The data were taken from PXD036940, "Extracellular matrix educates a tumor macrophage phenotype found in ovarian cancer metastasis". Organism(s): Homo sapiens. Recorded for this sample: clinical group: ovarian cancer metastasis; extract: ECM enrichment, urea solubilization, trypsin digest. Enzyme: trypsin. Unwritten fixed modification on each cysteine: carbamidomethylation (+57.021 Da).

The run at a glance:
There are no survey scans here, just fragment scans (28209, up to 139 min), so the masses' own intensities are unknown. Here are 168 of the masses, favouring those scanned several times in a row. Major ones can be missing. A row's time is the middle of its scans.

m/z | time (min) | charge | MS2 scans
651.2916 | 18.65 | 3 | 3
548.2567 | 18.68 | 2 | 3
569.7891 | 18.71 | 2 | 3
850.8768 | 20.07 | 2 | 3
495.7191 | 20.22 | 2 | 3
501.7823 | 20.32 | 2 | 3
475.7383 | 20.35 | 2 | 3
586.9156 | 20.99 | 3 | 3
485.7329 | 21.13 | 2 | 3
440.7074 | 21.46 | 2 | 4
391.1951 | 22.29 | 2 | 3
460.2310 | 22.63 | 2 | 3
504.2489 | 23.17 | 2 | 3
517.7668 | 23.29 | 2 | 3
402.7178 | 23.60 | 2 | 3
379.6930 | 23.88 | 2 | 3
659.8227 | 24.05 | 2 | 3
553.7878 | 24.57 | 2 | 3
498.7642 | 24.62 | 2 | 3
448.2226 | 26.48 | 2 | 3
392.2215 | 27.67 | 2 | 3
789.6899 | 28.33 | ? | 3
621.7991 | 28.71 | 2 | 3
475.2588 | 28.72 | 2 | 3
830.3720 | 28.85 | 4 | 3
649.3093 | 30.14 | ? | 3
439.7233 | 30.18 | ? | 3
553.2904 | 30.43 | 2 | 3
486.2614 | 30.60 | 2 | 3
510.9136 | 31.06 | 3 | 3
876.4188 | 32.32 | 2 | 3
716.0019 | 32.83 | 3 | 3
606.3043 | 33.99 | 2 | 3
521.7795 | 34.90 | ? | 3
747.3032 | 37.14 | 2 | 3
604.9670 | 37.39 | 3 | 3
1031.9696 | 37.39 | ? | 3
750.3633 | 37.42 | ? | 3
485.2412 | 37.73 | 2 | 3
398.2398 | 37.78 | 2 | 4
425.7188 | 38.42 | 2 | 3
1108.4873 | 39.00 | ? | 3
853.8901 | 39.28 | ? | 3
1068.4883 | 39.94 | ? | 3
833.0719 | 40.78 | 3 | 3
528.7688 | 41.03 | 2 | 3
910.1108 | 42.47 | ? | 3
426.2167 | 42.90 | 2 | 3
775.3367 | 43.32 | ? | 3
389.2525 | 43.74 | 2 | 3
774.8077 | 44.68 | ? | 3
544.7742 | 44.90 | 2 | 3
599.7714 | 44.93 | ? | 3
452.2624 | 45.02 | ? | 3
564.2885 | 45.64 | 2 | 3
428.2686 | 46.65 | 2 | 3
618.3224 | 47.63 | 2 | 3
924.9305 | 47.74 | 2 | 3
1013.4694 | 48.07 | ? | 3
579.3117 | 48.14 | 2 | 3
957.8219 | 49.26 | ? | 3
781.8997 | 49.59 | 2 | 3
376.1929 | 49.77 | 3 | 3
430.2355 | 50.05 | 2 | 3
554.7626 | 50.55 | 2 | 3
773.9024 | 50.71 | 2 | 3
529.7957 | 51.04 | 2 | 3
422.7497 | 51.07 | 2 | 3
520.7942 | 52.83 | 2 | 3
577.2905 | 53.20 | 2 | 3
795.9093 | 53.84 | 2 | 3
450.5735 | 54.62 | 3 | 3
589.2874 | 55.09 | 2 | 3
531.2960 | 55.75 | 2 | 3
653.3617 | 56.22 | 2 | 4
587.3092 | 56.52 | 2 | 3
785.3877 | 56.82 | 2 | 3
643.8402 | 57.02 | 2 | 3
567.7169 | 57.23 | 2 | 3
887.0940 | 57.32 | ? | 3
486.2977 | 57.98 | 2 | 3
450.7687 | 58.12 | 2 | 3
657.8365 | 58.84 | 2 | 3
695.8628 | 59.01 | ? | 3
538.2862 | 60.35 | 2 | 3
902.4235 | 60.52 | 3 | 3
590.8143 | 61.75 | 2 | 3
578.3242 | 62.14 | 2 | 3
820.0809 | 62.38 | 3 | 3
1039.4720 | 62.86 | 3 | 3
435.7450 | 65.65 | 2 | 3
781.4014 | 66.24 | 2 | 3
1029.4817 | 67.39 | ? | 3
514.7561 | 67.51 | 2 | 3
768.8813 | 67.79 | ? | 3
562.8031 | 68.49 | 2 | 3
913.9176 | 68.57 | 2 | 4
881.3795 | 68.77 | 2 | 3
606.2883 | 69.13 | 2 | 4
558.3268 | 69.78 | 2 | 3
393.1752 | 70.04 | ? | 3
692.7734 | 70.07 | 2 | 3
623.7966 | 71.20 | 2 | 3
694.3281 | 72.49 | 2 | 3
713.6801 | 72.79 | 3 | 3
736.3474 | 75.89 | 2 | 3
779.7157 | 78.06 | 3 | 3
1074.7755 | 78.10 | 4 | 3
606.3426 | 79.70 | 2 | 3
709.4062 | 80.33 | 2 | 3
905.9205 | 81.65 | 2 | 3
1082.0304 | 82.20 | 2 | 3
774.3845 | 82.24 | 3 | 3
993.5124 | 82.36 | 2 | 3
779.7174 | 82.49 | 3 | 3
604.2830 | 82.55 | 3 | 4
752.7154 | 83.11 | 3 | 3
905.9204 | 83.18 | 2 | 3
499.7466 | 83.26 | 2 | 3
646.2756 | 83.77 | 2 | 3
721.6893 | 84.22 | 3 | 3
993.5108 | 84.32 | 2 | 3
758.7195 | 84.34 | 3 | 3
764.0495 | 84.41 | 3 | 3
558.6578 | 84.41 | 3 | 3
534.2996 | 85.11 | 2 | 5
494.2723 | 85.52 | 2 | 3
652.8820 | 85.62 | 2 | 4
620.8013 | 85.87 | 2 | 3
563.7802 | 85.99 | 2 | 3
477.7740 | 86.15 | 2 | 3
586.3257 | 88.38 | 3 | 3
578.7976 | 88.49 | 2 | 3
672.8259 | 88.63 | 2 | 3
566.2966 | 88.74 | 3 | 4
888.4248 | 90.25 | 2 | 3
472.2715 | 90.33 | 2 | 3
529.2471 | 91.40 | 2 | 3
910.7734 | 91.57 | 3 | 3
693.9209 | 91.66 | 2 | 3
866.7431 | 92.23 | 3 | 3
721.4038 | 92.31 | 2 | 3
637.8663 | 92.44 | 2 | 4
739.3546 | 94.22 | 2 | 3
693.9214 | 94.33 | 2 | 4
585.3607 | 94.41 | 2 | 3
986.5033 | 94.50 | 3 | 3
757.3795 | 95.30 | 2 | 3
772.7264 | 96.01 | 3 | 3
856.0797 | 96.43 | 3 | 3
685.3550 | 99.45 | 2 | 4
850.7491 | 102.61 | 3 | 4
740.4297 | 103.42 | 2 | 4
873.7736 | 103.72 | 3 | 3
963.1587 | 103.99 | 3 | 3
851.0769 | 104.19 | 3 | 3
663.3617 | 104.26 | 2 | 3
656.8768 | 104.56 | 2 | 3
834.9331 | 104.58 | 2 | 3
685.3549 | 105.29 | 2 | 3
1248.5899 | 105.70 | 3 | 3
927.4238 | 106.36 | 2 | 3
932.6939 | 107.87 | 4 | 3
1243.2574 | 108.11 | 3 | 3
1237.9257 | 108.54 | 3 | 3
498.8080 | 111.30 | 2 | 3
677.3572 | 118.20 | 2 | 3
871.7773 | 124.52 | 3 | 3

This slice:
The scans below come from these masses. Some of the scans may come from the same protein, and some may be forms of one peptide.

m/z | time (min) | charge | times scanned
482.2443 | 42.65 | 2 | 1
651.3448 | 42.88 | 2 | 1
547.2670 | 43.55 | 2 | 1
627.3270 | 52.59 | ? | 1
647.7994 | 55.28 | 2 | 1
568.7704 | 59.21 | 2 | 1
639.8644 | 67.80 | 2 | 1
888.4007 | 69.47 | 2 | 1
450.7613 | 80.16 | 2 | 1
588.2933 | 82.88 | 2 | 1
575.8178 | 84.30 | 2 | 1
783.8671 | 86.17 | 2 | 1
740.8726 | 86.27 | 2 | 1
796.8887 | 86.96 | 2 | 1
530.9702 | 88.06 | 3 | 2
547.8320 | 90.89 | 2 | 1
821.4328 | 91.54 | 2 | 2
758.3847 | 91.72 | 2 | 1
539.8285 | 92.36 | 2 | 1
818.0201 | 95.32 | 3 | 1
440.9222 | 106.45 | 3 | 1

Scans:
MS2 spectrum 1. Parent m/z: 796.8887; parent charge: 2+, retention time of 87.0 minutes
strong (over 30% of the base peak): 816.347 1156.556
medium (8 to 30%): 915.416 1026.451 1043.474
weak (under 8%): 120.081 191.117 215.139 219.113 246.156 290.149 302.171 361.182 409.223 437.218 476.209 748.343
Interpreted peaks: 816.347 [y7] | 1156.556 [y10] | 1026.451 [y9-17] | 1043.474 [y9] | 915.416 [y8] | 290.149 [b3] | 219.113 [b2] | 246.156 [y2] | 437.218 [b4] | 409.223 [a4] | 361.182 [y3] | 476.209 [y4] | 191.117 [a2] | 120.081 [immonium F]
Best candidate: AFAFIQVPQDDDAR
Posterior probability: 0.99
Source protein: Staphylococcal nuclease domain-containing protein 1 (SND1, Q7KZF4)

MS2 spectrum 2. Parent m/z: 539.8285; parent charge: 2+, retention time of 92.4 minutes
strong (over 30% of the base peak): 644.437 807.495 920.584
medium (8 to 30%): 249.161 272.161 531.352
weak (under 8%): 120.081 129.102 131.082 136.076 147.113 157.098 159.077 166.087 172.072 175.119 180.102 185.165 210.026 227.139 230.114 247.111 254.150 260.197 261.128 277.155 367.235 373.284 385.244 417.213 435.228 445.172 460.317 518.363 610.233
Interpreted peaks: 807.495 [y7] | 644.437 [y6] | 920.584 [y8] | 531.352 [y5] | 249.161 [int. LY-28] | 272.161 [b3] | 460.317 [y4] | 385.244 [int. LASL] | 136.076 [immonium Y] | 131.082 [a2] | 254.150 [b3-18] | 260.197 [y2] | 373.284 [y3] | 435.228 [b4] | 129.102 [y1-18] | 159.077 [b2] | 277.155 [int. LY] | 147.113 [y1] | 417.213 [b4-18]
Best candidate: SALYLASLIK
Posterior probability: 0.99
Source protein: Aldehyde dehydrogenase X, mitochondrial (ALDH1B1, P30837)

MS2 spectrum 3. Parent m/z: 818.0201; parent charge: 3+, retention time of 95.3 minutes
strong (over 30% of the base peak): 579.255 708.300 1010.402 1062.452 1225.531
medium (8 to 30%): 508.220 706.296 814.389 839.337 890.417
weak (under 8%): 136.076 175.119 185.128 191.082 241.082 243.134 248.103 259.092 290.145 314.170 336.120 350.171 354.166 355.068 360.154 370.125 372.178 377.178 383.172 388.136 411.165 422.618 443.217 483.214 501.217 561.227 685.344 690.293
Interpreted peaks: 1010.402 [y9] | 708.300 [y6] | 579.255 [y5] | 814.389 [b7] | 839.337 [y7] | 508.220 [y4] | 377.178 [y3] | 685.344 [b6] | 690.293 [y6-18] | 241.082 [int. EE-18] | 411.165 [y7-18^2+] | 314.170 [b3] | 372.178 [int. Q[+0.9840]LE] | 175.119 [y1] | 501.217 [int. Q[+0.9840]LEE] | 259.092 [int. EE] | 243.134 [int. Q[+0.9840]L] | 561.227 [y10-17^2+] | 388.136 [int. EEE] | 354.166 [int. Q[+0.9840]LE-18] | 185.128 [b2] | 290.145 [y2] | 370.125 [int. EEE-18] | 360.154 [y3-17]
Best candidate: IAQ[+0.9840]LEEELEEEQGNMEAMSDR
Posterior probability: 0.98
Source protein: Myosin-11 (MYH11, P35749)

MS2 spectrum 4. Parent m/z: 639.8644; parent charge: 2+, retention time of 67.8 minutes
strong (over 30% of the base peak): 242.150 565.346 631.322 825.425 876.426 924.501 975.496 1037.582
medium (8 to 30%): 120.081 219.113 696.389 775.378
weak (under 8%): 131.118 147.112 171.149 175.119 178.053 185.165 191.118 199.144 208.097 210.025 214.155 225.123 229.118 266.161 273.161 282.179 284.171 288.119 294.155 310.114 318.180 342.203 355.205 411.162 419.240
Interpreted peaks: 1037.582 [y9] | 924.501 [y8] | 565.346 [y5] | 825.425 [y7] | 242.150 [b2] | 696.389 [y6] | 284.171 [y2] | 225.123 [b2-17] | 342.203 [int. IVE] | 266.161 [y2-18] | 419.240 [int. PLAH] | 355.205 [y3] | 147.112 [y1] | 214.155 [a2] | 229.118 [int. VE] | 282.179 [int. PLA]
Best candidate: LQIVEMPLAHK
Posterior probability: 0.99
Source protein: Serpin H1 (SERPINH1, P50454)

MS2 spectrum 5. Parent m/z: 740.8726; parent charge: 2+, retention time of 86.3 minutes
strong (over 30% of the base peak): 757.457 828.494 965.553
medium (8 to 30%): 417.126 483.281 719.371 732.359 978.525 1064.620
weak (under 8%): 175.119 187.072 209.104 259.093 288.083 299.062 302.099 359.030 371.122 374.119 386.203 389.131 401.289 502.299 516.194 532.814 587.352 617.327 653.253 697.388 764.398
Interpreted peaks: 965.553 [y9] | 828.494 [y8] | 757.457 [y7] | 483.281 [y9^2+] | 1064.620 [y10] | 417.126 [b3] | 732.359 [precursor-17^2+] | 587.352 [y5] | 653.253 [b5] | 288.083 [b2] | 516.194 [b4] | 532.814 [y10^2+] | 401.289 [y3] | 389.131 [a3] | 259.093 [int. EE] | 175.119 [y1] | 187.072 [int. GE] | 209.104 [int. HA]
Best candidate: [+43.0058]-DEEVHAGLGELLR
Posterior probability: 0.85
Alternative assignments: anything else (confidence 0.15)
Source protein: Serpin H1 (SERPINH1, P50454)

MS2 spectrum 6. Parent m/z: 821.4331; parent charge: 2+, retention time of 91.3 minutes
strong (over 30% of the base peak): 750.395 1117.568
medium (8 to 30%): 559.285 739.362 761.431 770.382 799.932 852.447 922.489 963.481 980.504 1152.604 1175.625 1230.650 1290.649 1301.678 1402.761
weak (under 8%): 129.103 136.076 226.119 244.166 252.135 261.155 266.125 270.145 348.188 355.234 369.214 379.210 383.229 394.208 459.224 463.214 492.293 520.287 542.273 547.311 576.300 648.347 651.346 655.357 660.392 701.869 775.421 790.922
Interpreted peaks: 1117.568 [y9] | 750.395 [y13^2+] | 852.447 [y7] | 980.504 [y8] | 963.481 [y8-17] | 1230.650 [y10] | 739.362 [y6] | 1301.678 [y11] | 559.285 [y9^2+] | 348.188 [y3] | 576.300 [y5] | 520.287 [int. PTAIH] | 648.347 [int. PTAIHQ] | 463.214 [y4] | 270.145 [int. PTA] | 252.135 [int. PTA-18] | 136.076 [immonium Y] | 651.346 [y11^2+] | 701.869 [y12^2+] | 383.229 [int. PTAI] | 394.208 [b4-18] | 492.293 [int. IHQL] | 379.210 [int. IHQ] | 261.155 [y2] | 129.103 [y1-18] | 542.273 [int. HQLY] | 266.125 [int. HQ]
Best candidate: [+43.0058]-VPTAIHQLYLDSNK
Posterior probability: 0.90
Source protein: Prolargin (PRELP, P51888)

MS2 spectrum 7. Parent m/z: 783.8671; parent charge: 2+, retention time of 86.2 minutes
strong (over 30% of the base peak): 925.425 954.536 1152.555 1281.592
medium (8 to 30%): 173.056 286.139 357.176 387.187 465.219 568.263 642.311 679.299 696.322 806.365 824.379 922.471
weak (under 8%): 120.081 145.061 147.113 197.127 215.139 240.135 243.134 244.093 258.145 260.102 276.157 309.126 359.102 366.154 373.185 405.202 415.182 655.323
Interpreted peaks: 925.425 [y7] | 1152.555 [y9] | 1281.592 [y10] | 806.365 [y6-18] | 824.379 [y6] | 568.263 [y4] | 679.299 [y5-17] | 696.322 [y5] | 173.056 [b1] | 357.176 [int. IEN] | 286.139 [b2] | 387.187 [a3] | 642.311 [b5] | 415.182 [b3] | 258.145 [a2] | 215.139 [int. LT] | 243.134 [int. IE] | 405.202 [y3] | 276.157 [y2] | 244.093 [int. EN] | 145.061 [a1] | 147.113 [y1] | 197.127 [int. LT-18]
Best candidate: [+43.0058]-EIENLTQQYEEK
Posterior probability: 0.90
Source protein: Myosin-11 (MYH11, P35749)

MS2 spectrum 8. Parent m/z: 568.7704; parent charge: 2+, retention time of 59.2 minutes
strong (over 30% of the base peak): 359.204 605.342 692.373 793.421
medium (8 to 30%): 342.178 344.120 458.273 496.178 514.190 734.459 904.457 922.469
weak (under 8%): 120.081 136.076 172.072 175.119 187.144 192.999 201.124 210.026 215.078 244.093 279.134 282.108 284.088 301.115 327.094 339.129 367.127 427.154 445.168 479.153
Interpreted peaks: 793.421 [y7] | 692.373 [y6] | 359.204 [y3] | 605.342 [y5] | 922.469 [y8] | 458.273 [y4] | 904.457 [y8-18] | 344.120 [b3] | 342.178 [y3-17] | 514.190 [b5-18] | 215.078 [b2] | 427.154 [b4-18] | 445.168 [b4] | 175.119 [y1] | 327.094 [b3-17] | 244.093 [int. NE] | 120.081 [immonium F]
Best candidate: [+43.0058]-GNETSFVPSR
Posterior probability: 0.85
Alternative assignments: anything else (confidence 0.15)
Source protein: Myosin-11 (MYH11, P35749)

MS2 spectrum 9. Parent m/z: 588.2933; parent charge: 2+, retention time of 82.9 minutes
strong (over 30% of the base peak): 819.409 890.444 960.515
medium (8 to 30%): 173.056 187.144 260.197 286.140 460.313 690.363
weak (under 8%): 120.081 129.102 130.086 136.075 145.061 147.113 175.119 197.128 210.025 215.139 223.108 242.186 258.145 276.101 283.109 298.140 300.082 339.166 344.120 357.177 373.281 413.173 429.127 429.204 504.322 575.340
Interpreted peaks: 890.444 [y8] | 819.409 [y7] | 690.363 [y6] | 173.056 [b1] | 286.140 [b2] | 460.313 [y4] | 260.197 [y2] | 575.340 [y5] | 373.281 [y3] | 145.061 [a1] | 147.113 [y1] | 339.166 [b3-18] | 129.102 [y1-18] | 130.086 [y1-17] | 357.177 [b3] | 258.145 [a2] | 242.186 [y2-18]
Best candidate: [+43.0058]-ELAEDDSILK
Posterior probability: 0.90
Source protein: ATP synthase F(0) complex subunit e, mitochondrial (ATP5ME, P56385)

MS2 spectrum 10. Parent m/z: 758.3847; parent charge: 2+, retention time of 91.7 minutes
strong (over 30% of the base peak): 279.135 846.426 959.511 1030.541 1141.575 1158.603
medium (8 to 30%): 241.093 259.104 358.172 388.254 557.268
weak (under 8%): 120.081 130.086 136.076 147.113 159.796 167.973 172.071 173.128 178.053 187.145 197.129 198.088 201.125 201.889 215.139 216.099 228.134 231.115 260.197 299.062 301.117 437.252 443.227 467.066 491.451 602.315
Interpreted peaks: 959.511 [y9] | 1030.541 [y10] | 1141.575 [y11-17] | 1158.603 [y11] | 846.426 [y8] | 241.093 [b2-18] | 388.254 [y4] | 358.172 [b3] | 259.104 [b2] | 557.268 [b5] | 260.197 [y2] | 147.113 [y1] | 228.134 [int. QV] | 130.086 [y1-17]
Best candidate: [+43.0058]-SQVQALDDEVGALK
Posterior probability: 0.90
Source protein: Multimerin-2 (MMRN2, Q9H8L6)

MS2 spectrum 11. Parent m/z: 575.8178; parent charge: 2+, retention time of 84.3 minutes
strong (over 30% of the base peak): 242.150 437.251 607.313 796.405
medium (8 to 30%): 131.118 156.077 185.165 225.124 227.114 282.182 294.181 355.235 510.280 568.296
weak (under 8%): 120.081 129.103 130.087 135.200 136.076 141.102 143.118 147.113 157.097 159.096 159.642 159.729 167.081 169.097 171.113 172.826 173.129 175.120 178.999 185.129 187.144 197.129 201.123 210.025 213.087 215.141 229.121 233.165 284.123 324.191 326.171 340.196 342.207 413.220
Compared with scan 4, this peptide measures about 128.09 Da lighter. Recurring here: scan 4's b2. Moved by the same mass: that scan's y2 to 156.077 (y1 here), y3 to 227.114 (y2 here), y5 to 437.251 (y4 here), y6 to 568.296 (y5 here), y8 to 796.405 (y7 here).
Interpreted peaks: 437.251 [y4] | 242.150 [b2] | 796.405 [y7] | 568.296 [y5] | 225.124 [b2-17] | 227.114 [y2] | 282.182 [int. PLA] | 156.077 [y1] | 355.235 [b3] | 413.220 [int. MPLA] | 340.196 [y3] | 229.121 [int. VE] | 201.123 [int. VE-28] | 185.129 [int. LA]
Best candidate: LQIVEMPLAH
Posterior probability: 0.99
Source protein: Serpin H1 (SERPINH1, P50454)

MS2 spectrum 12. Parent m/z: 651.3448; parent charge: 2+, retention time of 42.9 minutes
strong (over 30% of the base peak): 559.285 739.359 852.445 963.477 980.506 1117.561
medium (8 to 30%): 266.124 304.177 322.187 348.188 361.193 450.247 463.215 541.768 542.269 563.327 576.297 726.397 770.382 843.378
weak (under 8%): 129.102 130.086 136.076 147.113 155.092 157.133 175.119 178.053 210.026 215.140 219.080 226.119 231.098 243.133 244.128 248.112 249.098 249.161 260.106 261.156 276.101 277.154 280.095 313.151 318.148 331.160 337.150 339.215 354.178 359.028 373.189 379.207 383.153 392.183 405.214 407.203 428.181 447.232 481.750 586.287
Compared with scan 6, the neutral mass is about 340.18 Da lighter. Shared peaks include that scan's y3, y4, y5, y6, y7, y8, y9 and y9^2+.
Interpreted peaks: 963.477 [y8-17] | 852.445 [y7] | 980.506 [y8] | 559.285 [y9^2+] | 739.359 [y6] | 1117.561 [y9] | 450.247 [b4] | 726.397 [b6] | 563.327 [b5] | 322.187 [b3] | 576.297 [y5] | 348.188 [y3] | 463.215 [y4] | 266.124 [int. HQ] | 542.269 [int. HQLY] | 304.177 [b3-18] | 129.102 [y1-18] | 379.207 [int. IHQ] | 261.156 [y2] | 147.113 [y1] | 405.214 [int. QLY] | 392.183 [int. YLD] | 481.750 [y8-18^2+] | 136.076 [immonium Y] | 157.133 [a2] | 130.086 [y1-17] | 277.154 [int. LY] | 249.161 [int. LY-28] | 331.160 [y3-17] | 244.128 [y2-17]
Best candidate: AIHQLYLDSNK
Posterior probability: 0.99
Source protein: Prolargin (PRELP, P51888)

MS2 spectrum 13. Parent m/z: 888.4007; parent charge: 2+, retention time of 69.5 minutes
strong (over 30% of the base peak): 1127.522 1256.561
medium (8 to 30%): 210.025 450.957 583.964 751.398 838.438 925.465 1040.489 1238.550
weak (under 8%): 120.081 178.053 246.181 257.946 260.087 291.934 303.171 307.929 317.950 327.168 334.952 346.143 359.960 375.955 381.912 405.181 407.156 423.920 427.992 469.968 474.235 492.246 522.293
Interpreted peaks: 1256.561 [y11] | 1127.522 [y10] | 925.465 [y8] | 1238.550 [y11-18] | 1040.489 [y9] | 838.438 [y7] | 751.398 [y6] | 522.293 [y4] | 120.081 [immonium F] | 407.156 [b4] | 246.181 [y2] | 260.087 [int. SDG]
Best candidate: FSDGLESN[+0.9840]SSTQFEVK
Posterior probability: 0.99
Source protein: Complement C4-A (C4A, P0C0L4) (or a close relative)

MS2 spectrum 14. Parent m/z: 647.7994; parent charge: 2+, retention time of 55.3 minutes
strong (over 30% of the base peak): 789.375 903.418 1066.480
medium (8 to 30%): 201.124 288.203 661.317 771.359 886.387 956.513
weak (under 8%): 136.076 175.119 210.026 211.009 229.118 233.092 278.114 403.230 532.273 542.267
Interpreted peaks: 1066.480 [y8] | 903.418 [y7] | 789.375 [y6] | 661.317 [y5] | 886.387 [y7-17] | 288.203 [y2] | 771.359 [y6-18] | 201.124 [a2] | 136.076 [immonium Y] | 532.273 [y4] | 229.118 [b2] | 403.230 [y3] | 175.119 [y1] | 278.114 [int. YN]
Best candidate: DIYNQEEDLR
Posterior probability: 0.99
Source protein: HLA class II histocompatibility antigen, DR beta 5 chain (HLA-DRB5, Q30154)

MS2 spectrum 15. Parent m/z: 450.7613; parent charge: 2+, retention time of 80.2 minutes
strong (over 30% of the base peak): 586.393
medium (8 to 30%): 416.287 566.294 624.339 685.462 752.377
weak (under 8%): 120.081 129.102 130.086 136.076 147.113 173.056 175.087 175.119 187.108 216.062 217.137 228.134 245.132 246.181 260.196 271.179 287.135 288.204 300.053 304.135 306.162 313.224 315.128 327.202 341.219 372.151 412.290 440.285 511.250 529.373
Interpreted peaks: 586.393 [y6] | 685.462 [y7] | 416.287 [y4] | 246.181 [y2] | 341.219 [int. GLGL] | 287.135 [a3] | 372.151 [b4] | 216.062 [b2] | 529.373 [y5] | 147.113 [y1] | 327.202 [int. VGLG] | 228.134 [int. GLG] | 129.102 [y1-18] | 130.086 [y1-17] | 315.128 [b3]
Best candidate: [+43.0058]-GDVGLGLVK
Posterior probability: 0.85
Alternative assignments: anything else (confidence 0.15)
Source protein: Staphylococcal nuclease domain-containing protein 1 (SND1, Q7KZF4)

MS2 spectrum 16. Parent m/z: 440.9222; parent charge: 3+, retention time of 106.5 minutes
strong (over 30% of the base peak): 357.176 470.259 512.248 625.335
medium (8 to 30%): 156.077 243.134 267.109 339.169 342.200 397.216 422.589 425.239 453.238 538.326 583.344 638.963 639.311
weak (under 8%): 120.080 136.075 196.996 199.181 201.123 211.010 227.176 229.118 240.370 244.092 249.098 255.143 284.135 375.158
Interpreted peaks: 357.176 [b3] | 470.259 [b4] | 512.248 [y4] | 625.335 [y5] | 156.077 [y1] | 583.344 [b5] | 267.109 [y2-17] | 243.134 [b2] | 397.216 [y3] | 453.238 [b4-17] | 342.200 [int. LLD] | 339.169 [b3-18] | 227.176 [int. LL] | 229.118 [int. LD] | 284.135 [y2] | 201.123 [int. LD-28] | 244.092 [int. EN] | 199.181 [int. LL-28]
Best candidate: LENLLLLDLQH
Posterior probability: 0.99
Source protein: Prolargin (PRELP, P51888)

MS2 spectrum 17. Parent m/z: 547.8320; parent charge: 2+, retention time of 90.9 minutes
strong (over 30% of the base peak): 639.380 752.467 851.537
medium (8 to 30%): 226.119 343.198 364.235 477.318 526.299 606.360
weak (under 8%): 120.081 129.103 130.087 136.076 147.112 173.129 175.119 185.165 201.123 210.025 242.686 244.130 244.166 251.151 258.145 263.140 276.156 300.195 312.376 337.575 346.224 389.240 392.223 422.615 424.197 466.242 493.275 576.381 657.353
Interpreted peaks: 752.467 [y6] | 851.537 [y7] | 639.380 [y5] | 526.299 [y4] | 364.235 [int. LLH] | 226.119 [b2-18] | 477.318 [int. LLHL] | 343.198 [b3] | 244.130 [b2] | 251.151 [int. LH] | 389.240 [y3] | 493.275 [int. LHLE] | 129.103 [y1-18] | 147.112 [y1] | 276.156 [y2] | 258.145 [y2-18] | 130.087 [y1-17]
Best candidate: [+43.0058]-SLVLLHLEK
Posterior probability: 0.85
Alternative assignments: anything else (confidence 0.15)
Source protein: Podocan (PODN, Q7Z5L7)

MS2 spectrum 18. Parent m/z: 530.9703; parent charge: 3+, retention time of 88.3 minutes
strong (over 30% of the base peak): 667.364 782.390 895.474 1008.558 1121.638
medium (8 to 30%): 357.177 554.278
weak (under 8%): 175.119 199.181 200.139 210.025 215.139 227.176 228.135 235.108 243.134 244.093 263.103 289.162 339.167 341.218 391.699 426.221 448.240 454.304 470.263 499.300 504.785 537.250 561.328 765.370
Relative to scan 16, the neutral mass is about 270.14 Da heavier. The peaks in common include scan 16's b2, b3 and b4. Shifted by that mass: that scan's y1 to 426.221 (y3 here), y2 to 554.278 (y4 here), y3 to 667.364 (y5 here), y4 to 782.390 (y6 here), y5 to 895.474 (y7 here).
Interpreted peaks: 1008.558 [y8] | 895.474 [y7] | 782.390 [y6] | 1121.638 [y9] | 667.364 [y5] | 554.278 [y4] | 357.177 [b3] | 426.221 [y3] | 341.218 [int. NLL] | 215.139 [a2] | 504.785 [y8^2+] | 448.240 [y7^2+] | 243.134 [b2] | 765.370 [y6-17] | 227.176 [int. LL] | 561.328 [y9^2+] | 200.139 [int. NL-28] | 228.135 [int. NL] | 199.181 [int. LL-28] | 470.263 [b4] | 289.162 [y2] | 454.304 [int. NLLL] | 391.699 [y6^2+] | 537.250 [y4-17] | 244.093 [int. EN] | 339.167 [b3-18] | 175.119 [y1]
Best candidate: LENLLLLDLQHNR
Posterior probability: 0.99
Source protein: Prolargin (PRELP, P51888)

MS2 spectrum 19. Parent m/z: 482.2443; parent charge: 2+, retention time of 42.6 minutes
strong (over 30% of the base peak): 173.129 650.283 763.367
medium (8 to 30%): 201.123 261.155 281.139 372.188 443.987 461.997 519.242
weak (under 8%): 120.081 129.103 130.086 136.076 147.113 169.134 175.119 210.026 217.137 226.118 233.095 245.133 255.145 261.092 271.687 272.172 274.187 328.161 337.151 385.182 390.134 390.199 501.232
Interpreted peaks: 650.283 [y5] | 763.367 [y6] | 173.129 [a2] | 519.242 [y4] | 201.123 [b2] | 261.155 [y2] | 372.188 [y3-18] | 501.232 [y4-18] | 390.199 [y3] | 390.134 [int. MEE] | 129.103 [y1-18] | 261.092 [int. ME] | 217.137 [int. IM-28] | 245.133 [int. IM] | 147.113 [y1] | 233.095 [int. ME-28] | 130.086 [y1-17]
Best candidate: SLIMEENK
Posterior probability: 0.99
Source protein: Multimerin-2 (MMRN2, Q9H8L6)

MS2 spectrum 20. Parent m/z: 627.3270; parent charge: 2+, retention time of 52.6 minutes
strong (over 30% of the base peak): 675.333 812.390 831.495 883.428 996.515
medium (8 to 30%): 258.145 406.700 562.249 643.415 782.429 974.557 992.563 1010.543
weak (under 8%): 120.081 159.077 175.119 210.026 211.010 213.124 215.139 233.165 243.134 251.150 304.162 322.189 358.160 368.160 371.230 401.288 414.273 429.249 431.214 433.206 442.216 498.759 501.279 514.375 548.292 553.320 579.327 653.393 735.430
Interpreted peaks: 883.428 [y7] | 812.390 [y6] | 996.515 [y8] | 675.333 [y5] | 406.700 [y6^2+] | 258.145 [b3] | 562.249 [y4] | 498.759 [y8^2+] | 442.216 [y7^2+] | 304.162 [y2] | 175.119 [y1] | 433.206 [y3] | 579.327 [b6] | 548.292 [y9^2+] | 215.139 [int. LE-28] | 322.189 [int. LAH] | 371.230 [b4] | 243.134 [int. LE] | 159.077 [b2] | 251.150 [int. HL]
Best candidate: TGVLAHLEEER
Posterior probability: 0.99
Source protein: Myosin-11 (MYH11, P35749)

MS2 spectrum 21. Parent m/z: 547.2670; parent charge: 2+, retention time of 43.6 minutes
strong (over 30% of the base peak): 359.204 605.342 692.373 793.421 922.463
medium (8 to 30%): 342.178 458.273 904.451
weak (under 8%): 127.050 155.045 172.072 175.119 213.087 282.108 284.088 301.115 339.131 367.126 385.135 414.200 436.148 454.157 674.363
Relative to scan 8, the neutral mass is about 43.01 Da lighter. The peaks in common include that scan's y1, y3, y4, y5, y6, y7 and y8. Shifted by that mass: that scan's b2 to 172.072, b3 to 301.115.
Interpreted peaks: 692.373 [y6] | 793.421 [y7] | 605.342 [y5] | 359.204 [y3] | 922.463 [y8] | 458.273 [y4] | 904.451 [y8-18] | 342.178 [y3-17] | 172.072 [b2] | 284.088 [b3-17] | 674.363 [y6-18] | 175.119 [y1] | 301.115 [b3] | 155.045 [b2-17] | 385.135 [b4-17]
Best candidate: GNETSFVPSR
Posterior probability: 0.99
Source protein: Myosin-11 (MYH11, P35749)

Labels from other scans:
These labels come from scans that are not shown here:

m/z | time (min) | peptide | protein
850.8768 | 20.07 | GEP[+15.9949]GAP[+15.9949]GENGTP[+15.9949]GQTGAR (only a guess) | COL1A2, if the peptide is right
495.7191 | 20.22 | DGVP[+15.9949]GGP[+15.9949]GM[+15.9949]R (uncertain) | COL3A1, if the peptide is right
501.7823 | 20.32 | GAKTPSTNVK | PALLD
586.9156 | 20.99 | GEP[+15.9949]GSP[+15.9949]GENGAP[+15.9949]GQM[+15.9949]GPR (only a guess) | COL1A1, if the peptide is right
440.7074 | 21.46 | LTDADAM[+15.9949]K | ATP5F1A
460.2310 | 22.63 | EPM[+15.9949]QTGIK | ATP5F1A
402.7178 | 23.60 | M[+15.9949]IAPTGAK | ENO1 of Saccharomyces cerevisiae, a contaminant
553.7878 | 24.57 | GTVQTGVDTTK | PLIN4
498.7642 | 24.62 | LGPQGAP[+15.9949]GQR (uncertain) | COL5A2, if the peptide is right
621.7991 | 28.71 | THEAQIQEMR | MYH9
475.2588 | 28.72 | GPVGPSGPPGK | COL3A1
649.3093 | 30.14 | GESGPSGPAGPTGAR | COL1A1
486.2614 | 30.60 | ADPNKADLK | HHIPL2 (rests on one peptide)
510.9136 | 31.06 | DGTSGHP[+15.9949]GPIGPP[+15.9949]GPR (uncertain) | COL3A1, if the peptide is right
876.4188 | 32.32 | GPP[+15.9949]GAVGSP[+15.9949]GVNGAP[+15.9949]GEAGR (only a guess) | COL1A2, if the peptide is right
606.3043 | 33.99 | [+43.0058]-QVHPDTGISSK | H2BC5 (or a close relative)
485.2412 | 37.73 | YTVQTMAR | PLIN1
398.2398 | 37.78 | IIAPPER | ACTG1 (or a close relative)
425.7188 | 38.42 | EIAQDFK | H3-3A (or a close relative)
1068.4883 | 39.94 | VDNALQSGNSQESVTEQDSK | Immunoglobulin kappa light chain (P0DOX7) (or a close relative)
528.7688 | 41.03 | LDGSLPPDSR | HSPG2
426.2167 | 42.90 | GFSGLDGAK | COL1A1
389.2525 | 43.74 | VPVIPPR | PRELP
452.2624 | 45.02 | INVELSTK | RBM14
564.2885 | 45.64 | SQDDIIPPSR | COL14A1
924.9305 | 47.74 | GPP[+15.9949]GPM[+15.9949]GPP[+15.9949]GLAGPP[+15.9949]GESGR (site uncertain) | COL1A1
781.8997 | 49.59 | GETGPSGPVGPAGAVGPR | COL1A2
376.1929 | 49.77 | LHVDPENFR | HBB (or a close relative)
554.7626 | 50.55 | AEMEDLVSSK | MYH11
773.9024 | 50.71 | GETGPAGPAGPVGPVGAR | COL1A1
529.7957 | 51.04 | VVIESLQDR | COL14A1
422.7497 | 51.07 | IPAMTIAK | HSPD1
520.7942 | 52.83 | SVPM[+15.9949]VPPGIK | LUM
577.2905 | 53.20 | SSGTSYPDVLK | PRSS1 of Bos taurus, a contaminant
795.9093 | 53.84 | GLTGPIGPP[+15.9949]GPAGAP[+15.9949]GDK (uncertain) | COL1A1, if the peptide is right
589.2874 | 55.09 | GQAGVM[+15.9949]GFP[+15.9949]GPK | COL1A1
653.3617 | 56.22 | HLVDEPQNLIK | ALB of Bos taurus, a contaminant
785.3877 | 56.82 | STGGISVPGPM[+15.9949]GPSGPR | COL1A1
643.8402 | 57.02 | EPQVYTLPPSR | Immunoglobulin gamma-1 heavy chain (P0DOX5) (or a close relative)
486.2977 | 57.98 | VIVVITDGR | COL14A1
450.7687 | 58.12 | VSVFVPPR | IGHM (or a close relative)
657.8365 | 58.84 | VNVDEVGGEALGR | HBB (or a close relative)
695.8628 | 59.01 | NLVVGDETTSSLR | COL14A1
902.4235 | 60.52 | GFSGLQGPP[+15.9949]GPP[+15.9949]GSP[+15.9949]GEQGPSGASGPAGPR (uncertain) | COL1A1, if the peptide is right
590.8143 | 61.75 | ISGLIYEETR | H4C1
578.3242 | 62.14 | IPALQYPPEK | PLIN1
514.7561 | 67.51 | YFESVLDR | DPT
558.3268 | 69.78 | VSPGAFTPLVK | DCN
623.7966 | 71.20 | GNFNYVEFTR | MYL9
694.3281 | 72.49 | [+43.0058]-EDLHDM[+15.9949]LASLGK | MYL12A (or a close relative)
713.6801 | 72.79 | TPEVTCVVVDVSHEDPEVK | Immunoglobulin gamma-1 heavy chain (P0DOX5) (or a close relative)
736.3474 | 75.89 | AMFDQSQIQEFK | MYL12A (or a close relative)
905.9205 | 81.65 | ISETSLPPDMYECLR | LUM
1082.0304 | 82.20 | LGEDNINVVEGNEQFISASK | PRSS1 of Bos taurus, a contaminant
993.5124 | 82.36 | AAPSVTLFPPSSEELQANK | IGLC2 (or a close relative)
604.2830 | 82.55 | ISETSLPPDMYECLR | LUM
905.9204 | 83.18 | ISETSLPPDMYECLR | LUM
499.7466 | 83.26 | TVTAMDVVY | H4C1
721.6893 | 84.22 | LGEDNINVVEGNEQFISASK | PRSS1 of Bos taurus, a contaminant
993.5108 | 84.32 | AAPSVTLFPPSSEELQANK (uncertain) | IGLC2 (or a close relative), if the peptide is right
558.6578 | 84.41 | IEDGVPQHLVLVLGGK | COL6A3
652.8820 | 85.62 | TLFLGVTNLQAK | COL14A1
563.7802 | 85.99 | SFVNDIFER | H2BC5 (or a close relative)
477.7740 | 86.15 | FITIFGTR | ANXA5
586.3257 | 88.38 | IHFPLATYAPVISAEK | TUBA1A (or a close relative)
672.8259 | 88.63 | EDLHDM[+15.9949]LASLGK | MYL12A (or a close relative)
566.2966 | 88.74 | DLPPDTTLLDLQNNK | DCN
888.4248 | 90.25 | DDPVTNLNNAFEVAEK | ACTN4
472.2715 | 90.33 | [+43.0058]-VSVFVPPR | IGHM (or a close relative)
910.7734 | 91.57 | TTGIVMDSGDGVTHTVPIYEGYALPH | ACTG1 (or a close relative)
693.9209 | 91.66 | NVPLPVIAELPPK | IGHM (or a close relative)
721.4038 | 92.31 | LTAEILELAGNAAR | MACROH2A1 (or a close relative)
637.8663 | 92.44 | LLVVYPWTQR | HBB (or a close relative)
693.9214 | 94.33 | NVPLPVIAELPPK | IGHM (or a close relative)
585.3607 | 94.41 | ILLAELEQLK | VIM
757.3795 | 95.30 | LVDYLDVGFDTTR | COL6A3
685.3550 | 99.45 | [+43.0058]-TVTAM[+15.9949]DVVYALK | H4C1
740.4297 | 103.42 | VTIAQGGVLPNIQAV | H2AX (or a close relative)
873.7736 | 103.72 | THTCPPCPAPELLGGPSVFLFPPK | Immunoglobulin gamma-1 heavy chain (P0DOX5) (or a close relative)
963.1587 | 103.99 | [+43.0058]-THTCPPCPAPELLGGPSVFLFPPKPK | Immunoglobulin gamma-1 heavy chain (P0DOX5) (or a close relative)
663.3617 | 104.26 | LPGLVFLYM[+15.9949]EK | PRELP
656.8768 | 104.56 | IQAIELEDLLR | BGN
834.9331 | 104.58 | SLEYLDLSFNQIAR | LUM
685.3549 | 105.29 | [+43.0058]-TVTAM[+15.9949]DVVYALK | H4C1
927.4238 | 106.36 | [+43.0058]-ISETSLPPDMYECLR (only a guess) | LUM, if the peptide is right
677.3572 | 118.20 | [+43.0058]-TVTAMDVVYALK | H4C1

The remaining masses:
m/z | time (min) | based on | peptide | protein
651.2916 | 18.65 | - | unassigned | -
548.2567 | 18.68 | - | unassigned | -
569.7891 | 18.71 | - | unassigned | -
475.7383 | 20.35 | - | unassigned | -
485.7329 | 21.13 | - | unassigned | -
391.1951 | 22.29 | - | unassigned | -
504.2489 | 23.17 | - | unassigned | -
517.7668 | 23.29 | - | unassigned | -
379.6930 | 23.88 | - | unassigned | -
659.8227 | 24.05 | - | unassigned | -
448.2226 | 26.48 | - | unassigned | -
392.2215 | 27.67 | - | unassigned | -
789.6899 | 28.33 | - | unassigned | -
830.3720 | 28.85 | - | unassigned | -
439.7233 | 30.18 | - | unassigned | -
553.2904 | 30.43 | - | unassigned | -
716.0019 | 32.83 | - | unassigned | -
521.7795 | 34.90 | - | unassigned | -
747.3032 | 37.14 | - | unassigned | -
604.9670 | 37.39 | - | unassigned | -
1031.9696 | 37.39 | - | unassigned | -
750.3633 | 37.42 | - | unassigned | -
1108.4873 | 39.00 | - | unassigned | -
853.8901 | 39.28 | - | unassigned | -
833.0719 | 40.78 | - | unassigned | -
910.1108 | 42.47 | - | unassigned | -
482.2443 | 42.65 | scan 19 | SLIMEENK | MMRN2
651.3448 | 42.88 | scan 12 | AIHQLYLDSNK | PRELP
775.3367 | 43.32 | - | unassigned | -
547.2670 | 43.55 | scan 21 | GNETSFVPSR | MYH11
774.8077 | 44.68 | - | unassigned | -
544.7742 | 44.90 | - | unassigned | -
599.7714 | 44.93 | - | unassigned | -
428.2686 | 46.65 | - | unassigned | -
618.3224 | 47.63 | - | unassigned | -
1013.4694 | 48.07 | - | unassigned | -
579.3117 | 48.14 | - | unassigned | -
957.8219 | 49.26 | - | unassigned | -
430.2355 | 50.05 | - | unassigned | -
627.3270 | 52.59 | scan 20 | TGVLAHLEEER | MYH11
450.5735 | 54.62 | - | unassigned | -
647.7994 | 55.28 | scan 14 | DIYNQEEDLR | HLA-DRB5
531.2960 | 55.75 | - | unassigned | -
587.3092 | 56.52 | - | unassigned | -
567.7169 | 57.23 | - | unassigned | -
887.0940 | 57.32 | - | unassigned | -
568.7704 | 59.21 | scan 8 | [+43.0058]-GNETSFVPSR | MYH11
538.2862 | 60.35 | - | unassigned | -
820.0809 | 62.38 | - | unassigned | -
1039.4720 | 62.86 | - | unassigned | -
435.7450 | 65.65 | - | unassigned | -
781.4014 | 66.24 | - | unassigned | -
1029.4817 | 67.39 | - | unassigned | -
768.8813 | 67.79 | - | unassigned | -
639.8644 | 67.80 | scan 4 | LQIVEMPLAHK | SERPINH1
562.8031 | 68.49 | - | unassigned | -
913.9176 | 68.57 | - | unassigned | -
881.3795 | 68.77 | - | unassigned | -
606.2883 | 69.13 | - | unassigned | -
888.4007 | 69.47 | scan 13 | FSDGLESN[+0.9840]SSTQFEVK | C4A (or a close relative)
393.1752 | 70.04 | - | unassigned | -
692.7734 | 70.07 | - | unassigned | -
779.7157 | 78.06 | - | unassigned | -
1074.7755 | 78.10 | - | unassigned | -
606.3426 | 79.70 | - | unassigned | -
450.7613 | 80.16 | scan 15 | [+43.0058]-GDVGLGLVK | SND1
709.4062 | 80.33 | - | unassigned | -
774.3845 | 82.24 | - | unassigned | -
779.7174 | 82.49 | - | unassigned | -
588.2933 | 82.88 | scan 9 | [+43.0058]-ELAEDDSILK | ATP5ME
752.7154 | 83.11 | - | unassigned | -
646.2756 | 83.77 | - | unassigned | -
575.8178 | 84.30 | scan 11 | LQIVEMPLAH | SERPINH1
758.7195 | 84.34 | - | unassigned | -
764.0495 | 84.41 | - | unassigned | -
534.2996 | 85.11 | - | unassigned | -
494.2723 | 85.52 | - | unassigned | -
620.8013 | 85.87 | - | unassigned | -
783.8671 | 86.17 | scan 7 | [+43.0058]-EIENLTQQYEEK | MYH11
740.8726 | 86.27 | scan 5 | [+43.0058]-DEEVHAGLGELLR | SERPINH1
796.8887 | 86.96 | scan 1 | AFAFIQVPQDDDAR | SND1
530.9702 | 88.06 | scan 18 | LENLLLLDLQHNR | PRELP
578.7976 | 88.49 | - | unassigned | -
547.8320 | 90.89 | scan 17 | [+43.0058]-SLVLLHLEK | PODN
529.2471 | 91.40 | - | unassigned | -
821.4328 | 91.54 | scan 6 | [+43.0058]-VPTAIHQLYLDSNK | PRELP
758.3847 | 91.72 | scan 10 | [+43.0058]-SQVQALDDEVGALK | MMRN2
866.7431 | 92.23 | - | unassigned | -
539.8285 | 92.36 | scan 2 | SALYLASLIK | ALDH1B1
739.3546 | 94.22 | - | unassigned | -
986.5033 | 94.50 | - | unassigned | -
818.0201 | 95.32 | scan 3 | IAQ[+0.9840]LEEELEEEQGNMEAMSDR | MYH11
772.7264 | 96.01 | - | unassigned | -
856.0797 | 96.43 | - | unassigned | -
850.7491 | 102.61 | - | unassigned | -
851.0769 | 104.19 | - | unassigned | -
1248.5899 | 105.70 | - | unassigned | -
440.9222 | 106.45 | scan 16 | LENLLLLDLQH | PRELP
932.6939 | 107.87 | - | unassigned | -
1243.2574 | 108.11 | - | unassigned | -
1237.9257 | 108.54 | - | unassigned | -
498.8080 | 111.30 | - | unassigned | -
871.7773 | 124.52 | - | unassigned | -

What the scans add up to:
- Scans 1 and 15: 2 peptides of Staphylococcal nuclease domain-containing protein 1 (SND1, Q7KZF4). These scans cover residues 797-810 and 849-857 of its 910 residues.
- Scans 3, 7, 8, 20 and 21: 4 peptides of Myosin-11 (MYH11, P35749). These scans cover residues 772-782, 1400-1411, 1738-1758 and 1931-1940 of its 1972 residues.
- Scans 4, 5 and 11: 3 peptides of Serpin H1 (SERPINH1, P50454). These scans cover residues 104-116 and 253-263 of its 418 residues.
- Scans 6, 12, 16 and 18: 4 peptides of Prolargin (PRELP, P51888). These scans cover residues 194-206 and 240-253 of its 382 residues.
- Scans 10 and 19: 2 peptides of Multimerin-2 (MMRN2, Q9H8L6). These scans cover residues 454-461 and 566-579 of its 949 residues.